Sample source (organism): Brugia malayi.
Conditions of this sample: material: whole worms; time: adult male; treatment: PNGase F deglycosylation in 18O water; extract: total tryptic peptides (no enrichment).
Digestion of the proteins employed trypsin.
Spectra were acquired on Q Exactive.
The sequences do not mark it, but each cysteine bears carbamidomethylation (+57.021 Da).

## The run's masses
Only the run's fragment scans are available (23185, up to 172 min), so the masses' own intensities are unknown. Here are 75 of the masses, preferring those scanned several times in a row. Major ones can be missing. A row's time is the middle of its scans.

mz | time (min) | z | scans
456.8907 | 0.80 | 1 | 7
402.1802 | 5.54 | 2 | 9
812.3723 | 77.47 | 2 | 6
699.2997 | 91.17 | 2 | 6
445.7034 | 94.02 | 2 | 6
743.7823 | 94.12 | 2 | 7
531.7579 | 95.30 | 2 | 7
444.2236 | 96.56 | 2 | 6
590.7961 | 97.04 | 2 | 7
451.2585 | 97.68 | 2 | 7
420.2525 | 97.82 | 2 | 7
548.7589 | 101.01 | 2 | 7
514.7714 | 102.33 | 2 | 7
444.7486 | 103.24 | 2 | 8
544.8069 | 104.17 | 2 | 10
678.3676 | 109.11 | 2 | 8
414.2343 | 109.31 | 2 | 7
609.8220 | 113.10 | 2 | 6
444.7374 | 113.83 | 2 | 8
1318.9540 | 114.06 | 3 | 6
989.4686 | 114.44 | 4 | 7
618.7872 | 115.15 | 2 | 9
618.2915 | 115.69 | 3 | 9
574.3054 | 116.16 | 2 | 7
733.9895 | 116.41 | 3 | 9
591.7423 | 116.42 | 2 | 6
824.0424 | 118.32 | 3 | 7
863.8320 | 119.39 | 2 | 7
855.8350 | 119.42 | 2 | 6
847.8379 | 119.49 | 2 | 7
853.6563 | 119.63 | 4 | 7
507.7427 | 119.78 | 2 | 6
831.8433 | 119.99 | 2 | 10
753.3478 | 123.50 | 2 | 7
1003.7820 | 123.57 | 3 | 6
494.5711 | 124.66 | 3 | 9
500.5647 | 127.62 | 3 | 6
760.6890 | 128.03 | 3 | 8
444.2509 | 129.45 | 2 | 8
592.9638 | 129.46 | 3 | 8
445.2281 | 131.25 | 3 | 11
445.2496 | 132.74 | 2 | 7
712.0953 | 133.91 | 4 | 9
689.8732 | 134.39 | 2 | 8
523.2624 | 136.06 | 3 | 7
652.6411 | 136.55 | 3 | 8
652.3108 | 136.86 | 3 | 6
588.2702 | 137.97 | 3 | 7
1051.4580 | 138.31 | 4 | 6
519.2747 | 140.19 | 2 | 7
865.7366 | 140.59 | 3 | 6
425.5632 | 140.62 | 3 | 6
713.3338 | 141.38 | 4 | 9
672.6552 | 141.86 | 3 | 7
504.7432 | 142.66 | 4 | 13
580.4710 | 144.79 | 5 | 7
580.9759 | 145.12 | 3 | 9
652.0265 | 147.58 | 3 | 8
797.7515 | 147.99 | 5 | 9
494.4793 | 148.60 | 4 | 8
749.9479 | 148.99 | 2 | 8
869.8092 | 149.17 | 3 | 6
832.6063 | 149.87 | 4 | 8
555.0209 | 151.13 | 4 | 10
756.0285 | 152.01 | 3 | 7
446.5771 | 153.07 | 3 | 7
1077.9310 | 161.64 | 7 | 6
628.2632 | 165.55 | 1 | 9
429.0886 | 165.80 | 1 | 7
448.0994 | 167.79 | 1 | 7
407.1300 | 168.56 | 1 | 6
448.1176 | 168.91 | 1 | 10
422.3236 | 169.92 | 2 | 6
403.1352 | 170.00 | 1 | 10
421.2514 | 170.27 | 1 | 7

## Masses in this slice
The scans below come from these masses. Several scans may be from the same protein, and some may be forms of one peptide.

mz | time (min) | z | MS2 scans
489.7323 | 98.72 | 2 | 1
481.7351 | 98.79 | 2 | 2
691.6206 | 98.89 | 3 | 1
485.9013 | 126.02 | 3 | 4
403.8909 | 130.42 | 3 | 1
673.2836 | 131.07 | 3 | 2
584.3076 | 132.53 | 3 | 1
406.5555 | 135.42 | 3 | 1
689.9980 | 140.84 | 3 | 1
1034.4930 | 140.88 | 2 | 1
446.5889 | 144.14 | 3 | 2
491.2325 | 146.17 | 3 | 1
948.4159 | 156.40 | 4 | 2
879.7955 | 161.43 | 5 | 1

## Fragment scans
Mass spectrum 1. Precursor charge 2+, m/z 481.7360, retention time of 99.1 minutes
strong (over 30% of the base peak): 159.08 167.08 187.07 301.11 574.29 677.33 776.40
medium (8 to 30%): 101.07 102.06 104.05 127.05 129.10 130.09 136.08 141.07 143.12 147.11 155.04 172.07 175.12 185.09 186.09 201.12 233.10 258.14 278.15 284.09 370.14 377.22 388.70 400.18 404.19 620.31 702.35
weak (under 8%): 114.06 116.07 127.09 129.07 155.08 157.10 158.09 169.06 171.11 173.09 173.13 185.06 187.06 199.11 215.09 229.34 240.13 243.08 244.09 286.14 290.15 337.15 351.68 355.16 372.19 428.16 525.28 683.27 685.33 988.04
Peak annotations: 102.06 [Imm-E]; 104.05 [Imm-M]; 129.10 [y1-18]; 130.09 [y1-17]; 143.12 [int AV-28]; 147.11 [y1]; 157.10 [int VG]; 159.08 [a2]; 169.06 [b2-18]; 171.11 [int AV]; 172.07 [int GN]; 187.07 [b2]; 244.09 [int NE]; 258.14 [a3]; 278.15 [y2]; 286.14 [b3]; 301.11 [int GNE]; 377.22 [y3]; 388.70 [y7^2]; 400.18 [int VGNE]; 620.31 [y5]; 677.33 [y6]; 776.40 [y7]
Top hit: DAVGNEVMK
Match confidence: almost certain
Runners-up: none close

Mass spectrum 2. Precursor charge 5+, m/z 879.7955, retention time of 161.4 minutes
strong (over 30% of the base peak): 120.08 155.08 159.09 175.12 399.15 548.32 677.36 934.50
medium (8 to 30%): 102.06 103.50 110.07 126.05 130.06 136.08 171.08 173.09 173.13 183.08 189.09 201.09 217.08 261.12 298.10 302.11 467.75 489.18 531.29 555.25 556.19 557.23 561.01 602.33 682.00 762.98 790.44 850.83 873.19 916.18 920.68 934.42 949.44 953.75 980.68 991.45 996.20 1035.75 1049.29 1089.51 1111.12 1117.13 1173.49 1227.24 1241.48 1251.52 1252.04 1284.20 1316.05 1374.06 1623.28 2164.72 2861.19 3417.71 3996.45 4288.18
Peak annotations: 102.06 [a1]; 110.07 [Imm-H]; 120.08 [Imm-F]; 136.08 [Imm-Y]; 159.09 [Imm-W]; 173.09 [a2]; 175.12 [y1]; 183.08 [b2-18]; 189.09 [int DT-28]; 201.09 [b2]; 217.08 [int DT]; 261.12 [int PY]; 298.10 [b3-18]; 302.11 [int WD]; 399.15 [b4-18]; 467.75 [y8^2]; 531.29 [y4-17]; 548.32 [y4]; 677.36 [y5]; 790.44 [y6]; 934.50 [y8]; 1173.49 [b32^3]; 1623.28 [y29-18^2]
Top hit: EADTWDPDDSLSATHSDRN[+0.9840]GRFEVSGQEDEIGSIEPYLR
Match confidence: about even
Runners-up: none close

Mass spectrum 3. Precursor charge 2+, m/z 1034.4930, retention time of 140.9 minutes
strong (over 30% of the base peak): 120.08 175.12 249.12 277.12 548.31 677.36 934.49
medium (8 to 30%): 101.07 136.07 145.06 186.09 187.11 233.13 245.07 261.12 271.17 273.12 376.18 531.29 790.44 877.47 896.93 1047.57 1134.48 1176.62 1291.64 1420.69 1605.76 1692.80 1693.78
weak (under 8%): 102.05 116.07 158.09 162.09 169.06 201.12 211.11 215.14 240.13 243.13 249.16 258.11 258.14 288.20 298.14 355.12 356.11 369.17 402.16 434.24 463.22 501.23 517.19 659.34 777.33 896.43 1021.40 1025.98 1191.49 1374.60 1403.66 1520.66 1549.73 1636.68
Peak annotations: 101.07 [Imm-Q]; 102.05 [Imm-E]; 120.08 [Imm-F]; 136.07 [Imm-Y]; 145.06 [int SG]; 158.09 [y1-17]; 175.12 [y1]; 186.09 [int GQ]; 187.11 [int VS]; 201.12 [int SI]; 215.14 [int EI-28]; 233.13 [int PY-28]; 240.13 [int IGS-18]; 243.13 [int EI]; 245.07 [int ED]; 249.12 [a2]; 258.11 [int QE]; 258.14 [int IGS]; 261.12 [int PY]; 271.17 [y2-17]; 273.12 [int SGQ]; 277.12 [b2]; 288.20 [y2]; 376.18 [b3]; 402.16 [int SGQE]; 434.24 [y3-17]; 463.22 [b4]; 531.29 [y4-17]; 548.31 [y4]; 659.34 [y5-18]; 677.36 [y5]; 777.33 [b7]; 790.44 [y6]; 877.47 [y7]; 896.43 [y16^2]; 896.93 [y16^2+i]; 934.49 [y8]; 1021.40 [b9]; 1025.98 [parent-17^2]; 1047.57 [y9]; 1134.48 [b10]; 1176.62 [y10]; 1291.64 [y11]; 1374.60 [b13-17]; 1403.66 [y12-17]; 1420.69 [y12]; 1520.66 [b14]; 1605.76 [y14]; 1692.80 [y15]
Top hit: FEVSGQEDEIGSIEPYLR
Match confidence: almost certain
Runners-up: none close

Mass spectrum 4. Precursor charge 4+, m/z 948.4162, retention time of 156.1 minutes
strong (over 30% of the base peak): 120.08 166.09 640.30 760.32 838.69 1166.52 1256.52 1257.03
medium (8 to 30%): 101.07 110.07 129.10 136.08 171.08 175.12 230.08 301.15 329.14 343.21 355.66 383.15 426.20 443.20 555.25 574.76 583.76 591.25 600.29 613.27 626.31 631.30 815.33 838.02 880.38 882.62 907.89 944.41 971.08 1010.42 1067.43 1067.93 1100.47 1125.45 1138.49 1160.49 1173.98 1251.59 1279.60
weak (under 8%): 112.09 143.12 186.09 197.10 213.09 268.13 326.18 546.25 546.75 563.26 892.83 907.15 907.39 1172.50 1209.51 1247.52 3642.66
Peak annotations: nothing assigned
Top hit: not identified

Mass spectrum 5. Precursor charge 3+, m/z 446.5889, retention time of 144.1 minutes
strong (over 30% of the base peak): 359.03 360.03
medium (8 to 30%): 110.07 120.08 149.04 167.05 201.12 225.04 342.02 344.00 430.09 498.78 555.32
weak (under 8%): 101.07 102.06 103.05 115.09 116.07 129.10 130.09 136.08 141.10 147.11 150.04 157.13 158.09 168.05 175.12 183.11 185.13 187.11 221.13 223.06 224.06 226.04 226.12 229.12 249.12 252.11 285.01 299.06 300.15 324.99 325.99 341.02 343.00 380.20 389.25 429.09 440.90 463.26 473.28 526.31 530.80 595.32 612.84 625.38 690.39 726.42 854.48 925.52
Peak annotations: 101.07 [Imm-Q]; 110.07 [Imm-H]; 129.10 [y1-18]; 130.09 [y1-17]; 147.11 [y1]; 201.12 [a2]; 229.12 [b2]; 389.25 [y3]; 463.26 [y8^2]; 498.78 [y9^2]; 526.31 [y4]; 555.32 [y10^2]; 612.84 [y11^2]; 625.38 [y5]; 726.42 [y6]; 854.48 [y7]; 925.52 [y8]
Top hit: LDIAAQTVHNKK
Match confidence: almost certain
Runners-up: none close

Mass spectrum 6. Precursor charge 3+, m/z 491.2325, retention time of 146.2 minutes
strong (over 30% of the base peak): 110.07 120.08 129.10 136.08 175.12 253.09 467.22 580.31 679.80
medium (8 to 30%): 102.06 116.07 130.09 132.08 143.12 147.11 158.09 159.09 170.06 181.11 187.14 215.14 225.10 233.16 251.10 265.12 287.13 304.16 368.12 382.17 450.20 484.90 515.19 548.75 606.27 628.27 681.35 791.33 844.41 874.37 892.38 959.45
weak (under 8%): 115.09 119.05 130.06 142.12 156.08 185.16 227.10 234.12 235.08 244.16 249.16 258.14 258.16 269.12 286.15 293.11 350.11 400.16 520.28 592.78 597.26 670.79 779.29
Peak annotations: 102.06 [Imm-E]; 110.07 [Imm-H]; 120.08 [Imm-F]; 136.08 [Imm-Y]; 158.09 [y1-17]; 175.12 [y1]; 187.14 [int TI-28]; 215.14 [int TI]; 225.10 [int DH-28]; 233.16 [a2]; 234.12 [y3^2]; 253.09 [int DH]; 265.12 [int YT]; 286.15 [y2-18]; 287.13 [y2-17]; 293.11 [int YE]; 304.16 [y2]; 368.12 [int DHD]; 400.16 [int FDH]; 450.20 [y3-17]; 467.22 [y3]; 515.19 [int FDHD]; 548.75 [y8^2]; 580.31 [y4]; 597.26 [y9-18^2]; 606.27 [y9^2]; 628.27 [b5]; 670.79 [y10-18^2]; 679.80 [y10^2]; 681.35 [y5]; 791.33 [b6]; 844.41 [y6]; 874.37 [b7-18]; 892.38 [b7]; 959.45 [y7]
Top hit: LFDHDYTIYER
Match confidence: almost certain
Runners-up: none close

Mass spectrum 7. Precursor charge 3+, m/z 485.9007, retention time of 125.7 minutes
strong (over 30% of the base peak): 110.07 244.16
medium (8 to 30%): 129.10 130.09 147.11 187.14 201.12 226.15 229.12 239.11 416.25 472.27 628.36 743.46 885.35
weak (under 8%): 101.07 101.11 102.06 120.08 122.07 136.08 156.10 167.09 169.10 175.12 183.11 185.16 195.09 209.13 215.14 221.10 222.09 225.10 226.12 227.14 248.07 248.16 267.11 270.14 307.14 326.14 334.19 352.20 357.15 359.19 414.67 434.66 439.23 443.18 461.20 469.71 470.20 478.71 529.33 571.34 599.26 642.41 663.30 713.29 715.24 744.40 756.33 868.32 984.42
Peak annotations: 101.11 [Imm-K]; 110.07 [Imm-H]; 129.10 [y1-18]; 130.09 [y1-17]; 147.11 [y1]; 187.14 [a2]; 201.12 [int ID-28]; 215.14 [b2]; 221.10 [int TH-18]; 225.10 [int HS]; 226.15 [y2-18]; 227.14 [y2-17]; 229.12 [int ID]; 239.11 [int TH]; 244.16 [y2]; 248.07 [int SC]; 326.14 [int THS]; 334.19 [b3-18]; 352.20 [b3]; 357.15 [b6^2]; 359.19 [y3]; 414.67 [b7^2]; 434.66 [b8-17^2]; 439.23 [b4]; 443.18 [b8^2]; 472.27 [y4]; 571.34 [y5]; 599.26 [b5]; 628.36 [y6]; 713.29 [b6]; 868.32 [b8-17]; 885.35 [b8]; 984.42 [b9]
Top hit: ITHSCNDGVIDPK
Match confidence: almost certain
Runners-up: none close

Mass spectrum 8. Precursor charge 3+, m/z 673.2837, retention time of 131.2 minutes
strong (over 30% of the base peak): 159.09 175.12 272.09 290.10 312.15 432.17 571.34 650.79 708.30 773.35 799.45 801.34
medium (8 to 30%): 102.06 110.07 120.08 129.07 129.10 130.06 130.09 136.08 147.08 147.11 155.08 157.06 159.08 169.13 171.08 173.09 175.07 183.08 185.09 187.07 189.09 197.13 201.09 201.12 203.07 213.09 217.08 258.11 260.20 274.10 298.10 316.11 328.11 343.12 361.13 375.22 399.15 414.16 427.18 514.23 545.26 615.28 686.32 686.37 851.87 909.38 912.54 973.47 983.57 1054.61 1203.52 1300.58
Peak annotations: 102.06 [a1]; 110.07 [Imm-H]; 159.09 [Imm-W]; 173.09 [a2]; 175.12 [y1]; 183.08 [b2-18]; 201.09 [b2]; 298.10 [b3-18]; 316.11 [b3]; 328.11 [int DPD]; 399.15 [b4-18]; 514.23 [y4]; 615.28 [y5]; 650.79 [y12^2]; 686.32 [y6]; 708.30 [y13^2]; 773.35 [y7]; 801.34 [y14^2]; 851.87 [y15^2]; 909.38 [y16^2]; 973.47 [y9]; 1203.52 [y11]; 1300.58 [y12]
Top hit: EADTWDPDDSLSATHSDR
Match confidence: almost certain
Runners-up: none close
Further peaks fit a co-eluting peptide: SSDAAIIDPVDLK/2 at m/z 672.36, with 147.11 [y1]; 175.07 [b2]; 260.20 [y2]; 290.10 [b3]; 361.13 [b4]; 375.22 [y3]; 432.17 [b5]; 545.26 [b6]; 571.34 [y5]; 686.37 [y6]; 799.45 [y7]; 912.54 [y8]; 983.57 [y9]; 1054.61 [y10]

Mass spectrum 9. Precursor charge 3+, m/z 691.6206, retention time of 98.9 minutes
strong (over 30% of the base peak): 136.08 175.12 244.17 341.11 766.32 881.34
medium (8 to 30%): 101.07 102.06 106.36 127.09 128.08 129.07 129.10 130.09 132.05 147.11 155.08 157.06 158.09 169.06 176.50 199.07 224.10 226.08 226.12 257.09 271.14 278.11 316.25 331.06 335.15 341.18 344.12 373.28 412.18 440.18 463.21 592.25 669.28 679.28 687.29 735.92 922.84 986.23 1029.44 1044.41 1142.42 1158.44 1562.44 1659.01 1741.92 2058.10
Peak annotations: 101.07 [a1]; 102.06 [Imm-E]; 136.08 [Imm-Y]; 158.09 [a2]; 169.06 [b2-17]; 175.12 [y1]; 278.11 [int NY]; 335.15 [y2]; 341.11 [b4-17]; 440.18 [b5-17]; 463.21 [y3]; 592.25 [y4]; 669.28 [b7-18]; 679.28 [y5]; 687.29 [b7]; 766.32 [y6]; 881.34 [y7]; 1029.44 [b10]; 1044.41 [y8]; 1158.44 [y9]
Top hit: QGDGVETVENYDSSEQCR
Match confidence: almost certain
Runners-up: none close

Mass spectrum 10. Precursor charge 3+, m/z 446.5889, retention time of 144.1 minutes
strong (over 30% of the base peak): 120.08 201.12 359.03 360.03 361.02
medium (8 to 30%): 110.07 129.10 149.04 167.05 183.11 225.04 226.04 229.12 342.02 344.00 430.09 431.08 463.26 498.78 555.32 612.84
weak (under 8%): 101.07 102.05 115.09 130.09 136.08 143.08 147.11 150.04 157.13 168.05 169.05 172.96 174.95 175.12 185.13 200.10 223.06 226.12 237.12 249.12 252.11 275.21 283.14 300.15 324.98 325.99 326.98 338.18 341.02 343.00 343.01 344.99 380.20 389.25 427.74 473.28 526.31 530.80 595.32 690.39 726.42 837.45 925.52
The same precursor as scan 5 and at about the same time. Shared peaks include scan 5's y3, y4, y6, y8, y8^2, y9^2, y10^2 and y11^2.
Peak annotations: 101.07 [Imm-Q]; 110.07 [Imm-H]; 129.10 [y1-18]; 130.09 [y1-17]; 147.11 [y1]; 201.12 [a2]; 229.12 [b2]; 275.21 [y2]; 300.15 [int DIA]; 338.18 [int TVH]; 380.20 [int HNK]; 389.25 [y3]; 427.74 [y7^2]; 463.26 [y8^2]; 498.78 [y9^2]; 526.31 [y4]; 555.32 [y10^2]; 612.84 [y11^2]; 726.42 [y6]; 837.45 [y7-17]; 925.52 [y8]
Top hit: LDIAAQTVHNKK
Match confidence: almost certain
Runners-up: none close

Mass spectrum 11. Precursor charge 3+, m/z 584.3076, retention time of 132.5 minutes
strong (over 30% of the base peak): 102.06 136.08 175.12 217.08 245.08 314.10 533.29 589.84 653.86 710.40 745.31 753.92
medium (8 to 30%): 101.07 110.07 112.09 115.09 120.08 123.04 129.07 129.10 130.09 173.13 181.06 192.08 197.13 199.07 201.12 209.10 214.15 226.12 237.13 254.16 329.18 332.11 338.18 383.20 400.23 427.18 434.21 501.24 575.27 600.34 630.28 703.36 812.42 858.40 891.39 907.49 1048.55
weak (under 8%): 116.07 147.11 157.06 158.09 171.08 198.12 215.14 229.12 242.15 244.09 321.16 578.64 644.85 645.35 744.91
Peak annotations: 101.07 [Imm-Q]; 102.06 [Imm-E]; 112.09 [Imm-R-17]; 158.09 [y1-17]; 173.13 [int SL-28]; 175.12 [y1]; 197.13 [int VP]; 198.12 [int PQ-28]; 201.12 [int SL]; 214.15 [int LQ-28]; 217.08 [a2]; 226.12 [int PQ]; 242.15 [int LQ]; 245.08 [b2]; 254.16 [int PR]; 314.10 [b3-18]; 329.18 [int SLQ]; 332.11 [b3]; 383.20 [y3-17]; 400.23 [y3]; 427.18 [b4-18]; 533.29 [y9^2]; 578.64 [parent-17^3]; 589.84 [y10^2]; 600.34 [y5]; 644.85 [y11-18^2]; 645.35 [y11-17^2]; 653.86 [y11^2]; 710.40 [y12^2]; 744.91 [y13-18^2]; 753.92 [y13^2]; 812.42 [y7]; 1048.55 [y9-17]
Top hit: DESLQIPRPDTVPQR
Match confidence: almost certain
Runners-up: none close

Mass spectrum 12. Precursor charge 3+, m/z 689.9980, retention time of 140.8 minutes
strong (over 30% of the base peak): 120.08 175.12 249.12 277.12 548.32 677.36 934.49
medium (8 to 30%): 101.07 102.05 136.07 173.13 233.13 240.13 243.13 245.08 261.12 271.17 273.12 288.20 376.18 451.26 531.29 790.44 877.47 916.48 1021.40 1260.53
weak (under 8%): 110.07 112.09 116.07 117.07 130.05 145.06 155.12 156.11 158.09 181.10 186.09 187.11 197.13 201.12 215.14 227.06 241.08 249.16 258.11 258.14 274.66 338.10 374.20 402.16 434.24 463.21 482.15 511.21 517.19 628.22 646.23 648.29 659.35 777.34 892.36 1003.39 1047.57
Same neutral mass as scan 3, in a different charge state and at about the same time. Recurring here: that scan's y1, y2, y4, y5, y6, y7, y8 and y9.
Peak annotations: 101.07 [Imm-Q]; 102.05 [Imm-E]; 112.09 [Imm-R-17]; 117.07 [int SG-28]; 120.08 [Imm-F]; 136.07 [Imm-Y]; 145.06 [int SG]; 158.09 [y1-17]; 173.13 [int SI-28]; 175.12 [y1]; 186.09 [int GQ]; 187.11 [int VS]; 201.12 [int SI]; 215.14 [int EI-28]; 227.06 [int ED-18]; 233.13 [int PY-28]; 240.13 [int IGS-18]; 243.13 [int EI]; 245.08 [int ED]; 249.12 [a2]; 258.11 [int QE]; 258.14 [int IGS]; 261.12 [int PY]; 271.17 [y2-17]; 273.12 [int SGQ]; 274.66 [y4^2]; 277.12 [b2]; 288.20 [y2]; 374.20 [int PYL]; 376.18 [b3]; 402.16 [int SGQE]; 434.24 [y3-17]; 451.26 [y3]; 463.21 [b4]; 531.29 [y4-17]; 548.32 [y4]; 648.29 [b6]; 659.35 [y5-18]; 677.36 [y5]; 777.34 [b7]; 790.44 [y6]; 877.47 [y7]; 892.36 [b8]; 916.48 [y8-18]; 934.49 [y8]; 1003.39 [b9-18]; 1021.40 [b9]; 1047.57 [y9]; 1260.53 [b12-18]
Top hit: FEVSGQEDEIGSIEPYLR
Match confidence: almost certain
Runners-up: none close

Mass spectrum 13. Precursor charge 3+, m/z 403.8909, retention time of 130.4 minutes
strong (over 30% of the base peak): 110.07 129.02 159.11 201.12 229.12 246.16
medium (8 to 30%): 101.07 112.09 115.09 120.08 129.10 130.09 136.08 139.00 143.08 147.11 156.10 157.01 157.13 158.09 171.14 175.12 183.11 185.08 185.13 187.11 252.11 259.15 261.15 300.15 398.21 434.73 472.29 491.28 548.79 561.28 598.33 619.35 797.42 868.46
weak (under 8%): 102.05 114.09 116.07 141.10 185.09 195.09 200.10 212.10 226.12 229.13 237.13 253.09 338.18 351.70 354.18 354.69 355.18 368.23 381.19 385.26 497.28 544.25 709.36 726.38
Against scan 5, the neutral mass is about 128.09 Da lighter. The peaks in common include that scan's b2 and y1. Moved by the same mass: scan 5's y3 to 261.15 (y2 here), y4 to 398.21 (y3 here), y5 to 497.28 (y4 here), y6 to 598.33 (y5 here), y7 to 726.38 (y6 here).
Peak annotations: 101.07 [Imm-Q]; 110.07 [Imm-H]; 115.09 [int AA-28]; 129.10 [y1-18]; 130.09 [y1-17]; 143.08 [int AA]; 147.11 [y1]; 157.13 [int IA-28]; 185.13 [int IA]; 200.10 [int AQ]; 201.12 [a2]; 229.12 [b2]; 237.13 [int VH]; 252.11 [int HN]; 261.15 [y2]; 300.15 [int DIA]; 338.18 [int TVH]; 354.69 [y6-18^2]; 355.18 [y6-17^2]; 381.19 [y3-17]; 398.21 [y3]; 434.73 [y8^2]; 491.28 [y9^2]; 497.28 [y4]; 548.79 [y10^2]; 598.33 [y5]; 709.36 [y6-17]; 726.38 [y6]; 797.42 [y7]; 868.46 [y8]
Top hit: LDIAAQTVHNK
Match confidence: almost certain
Runners-up: none close

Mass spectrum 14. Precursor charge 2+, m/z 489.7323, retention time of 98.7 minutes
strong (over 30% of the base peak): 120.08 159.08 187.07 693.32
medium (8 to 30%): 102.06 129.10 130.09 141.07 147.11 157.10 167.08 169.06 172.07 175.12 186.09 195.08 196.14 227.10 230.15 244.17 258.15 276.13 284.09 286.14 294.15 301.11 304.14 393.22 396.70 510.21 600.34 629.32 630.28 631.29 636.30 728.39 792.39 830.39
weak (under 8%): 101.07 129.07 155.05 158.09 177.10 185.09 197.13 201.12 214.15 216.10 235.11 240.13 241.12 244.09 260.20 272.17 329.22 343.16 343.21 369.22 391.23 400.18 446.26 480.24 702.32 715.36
Compared with scan 1, the neutral mass is about 15.99 Da heavier. The peaks in common include that scan's b2, b3 and y1. Shifted by that mass: that scan's y2 to 294.15, y3 to 393.22, y5 to 636.30, y6 to 693.32, y7 to 792.39.
Peak annotations: 102.06 [Imm-E]; 129.10 [y1-18]; 130.09 [y1-17]; 147.11 [y1]; 157.10 [int VG]; 159.08 [a2]; 169.06 [b2-18]; 172.07 [int GN]; 187.07 [b2]; 216.10 [int NE-28]; 230.15 [y2-64]; 244.09 [int NE]; 258.15 [a3]; 286.14 [b3]; 294.15 [y2]; 301.11 [int GNE]; 329.22 [y3-64]; 343.16 [b4]; 393.22 [y3]; 396.70 [y7^2]; 400.18 [int VGNE]; 629.32 [y6-64]; 636.30 [y5]; 693.32 [y6]; 728.39 [y7-64]; 792.39 [y7]
Top hit: DAVGNEVM[+15.9949]K
Match confidence: almost certain
Runners-up: none close

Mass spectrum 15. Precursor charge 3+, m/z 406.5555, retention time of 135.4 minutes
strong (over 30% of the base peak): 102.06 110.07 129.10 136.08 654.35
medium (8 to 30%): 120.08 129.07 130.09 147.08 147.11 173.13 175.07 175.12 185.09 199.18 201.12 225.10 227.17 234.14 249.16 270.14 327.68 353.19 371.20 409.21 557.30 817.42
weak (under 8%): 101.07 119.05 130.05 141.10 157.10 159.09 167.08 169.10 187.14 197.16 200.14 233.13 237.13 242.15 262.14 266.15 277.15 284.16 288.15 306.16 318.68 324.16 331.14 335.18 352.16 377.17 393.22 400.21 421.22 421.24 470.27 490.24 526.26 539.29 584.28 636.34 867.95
Peak annotations: 110.07 [Imm-H]; 129.10 [y1-18]; 130.09 [y1-17]; 136.08 [Imm-Y]; 147.08 [a2]; 147.11 [y1]; 157.10 [int PS-28]; 167.08 [int PS-18]; 173.13 [int SI-28]; 175.07 [b2]; 185.09 [int PS]; 199.18 [int II-28]; 201.12 [int SI]; 225.10 [int HS]; 227.17 [int II]; 234.14 [y2]; 237.13 [int VH]; 249.16 [int IY-28]; 266.15 [int PSV-18]; 270.14 [b3-18]; 277.15 [int IY]; 284.16 [int PSV]; 288.15 [b3]; 306.16 [int SVH-18]; 318.68 [y6-18^2]; 324.16 [int SVH]; 327.68 [y6^2]; 353.19 [y3-18]; 371.20 [y3]; 400.21 [y7-18^2]; 409.21 [y7^2]; 421.22 [int PSVH]; 470.27 [y4]; 539.29 [y5-18]; 557.30 [y5]; 636.34 [y6-18]; 654.35 [y6]; 817.42 [y7]
Top hit: SSIIYPSVHSK
Match confidence: almost certain
Runners-up: none close

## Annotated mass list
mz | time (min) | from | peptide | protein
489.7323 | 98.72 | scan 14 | DAVGNEVM[+15.9949]K | bma-ccg-1
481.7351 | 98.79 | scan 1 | DAVGNEVMK | bma-ccg-1
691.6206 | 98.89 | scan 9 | QGDGVETVENYDSSEQCR | bma-ccg-1
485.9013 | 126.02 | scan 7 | ITHSCNDGVIDPK | bma-ttr-17.4
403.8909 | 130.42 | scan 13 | LDIAAQTVHNK | bma-ccg-1
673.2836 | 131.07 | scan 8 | EADTWDPDDSLSATHSDR | bma-ttr-17.4
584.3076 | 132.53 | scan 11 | DESLQIPRPDTVPQR | Bm4976, isoform b (A0A1I9G0K6)
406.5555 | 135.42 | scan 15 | SSIIYPSVHSK | Bm4976, isoform b (A0A1I9G0K6)
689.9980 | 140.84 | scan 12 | FEVSGQEDEIGSIEPYLR | bma-ttr-17.4
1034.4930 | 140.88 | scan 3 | FEVSGQEDEIGSIEPYLR | bma-ttr-17.4
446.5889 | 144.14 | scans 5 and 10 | LDIAAQTVHNKK | bma-ccg-1
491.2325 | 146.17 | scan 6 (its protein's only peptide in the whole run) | LFDHDYTIYER | Bm2602 (A0A1I9GDE1) (rests on one peptide)
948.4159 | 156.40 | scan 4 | no label | -
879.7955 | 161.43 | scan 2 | EADTWDPDDSLSATHSDRN[+0.9840]GRFEVSGQEDEIGSIEPYLR (uncertain) | bma-ttr-17.4, if the peptide is right

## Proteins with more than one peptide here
- Scans 1, 5, 9, 10, 13 and 14: 4 peptides of BMA-CCG-1, isoform a (bma-ccg-1, A0A0K0JR01). These scans cover residues 64-93 and 124-132 of its 234 residues.
- Scans 3, 7, 8 and 12: 3 peptides of Bm9346 (bma-ttr-17.4, A0A0J9XRW3). These scans cover residues 46-63 and 67-97 of its 134 residues. Scan 2 may belong here too.
- Scans 11 and 15: 2 peptides of Bm4976, isoform b (Bm4976, A0A1I9G0K6). These scans cover residues 148-162 and 164-174 of its 194 residues.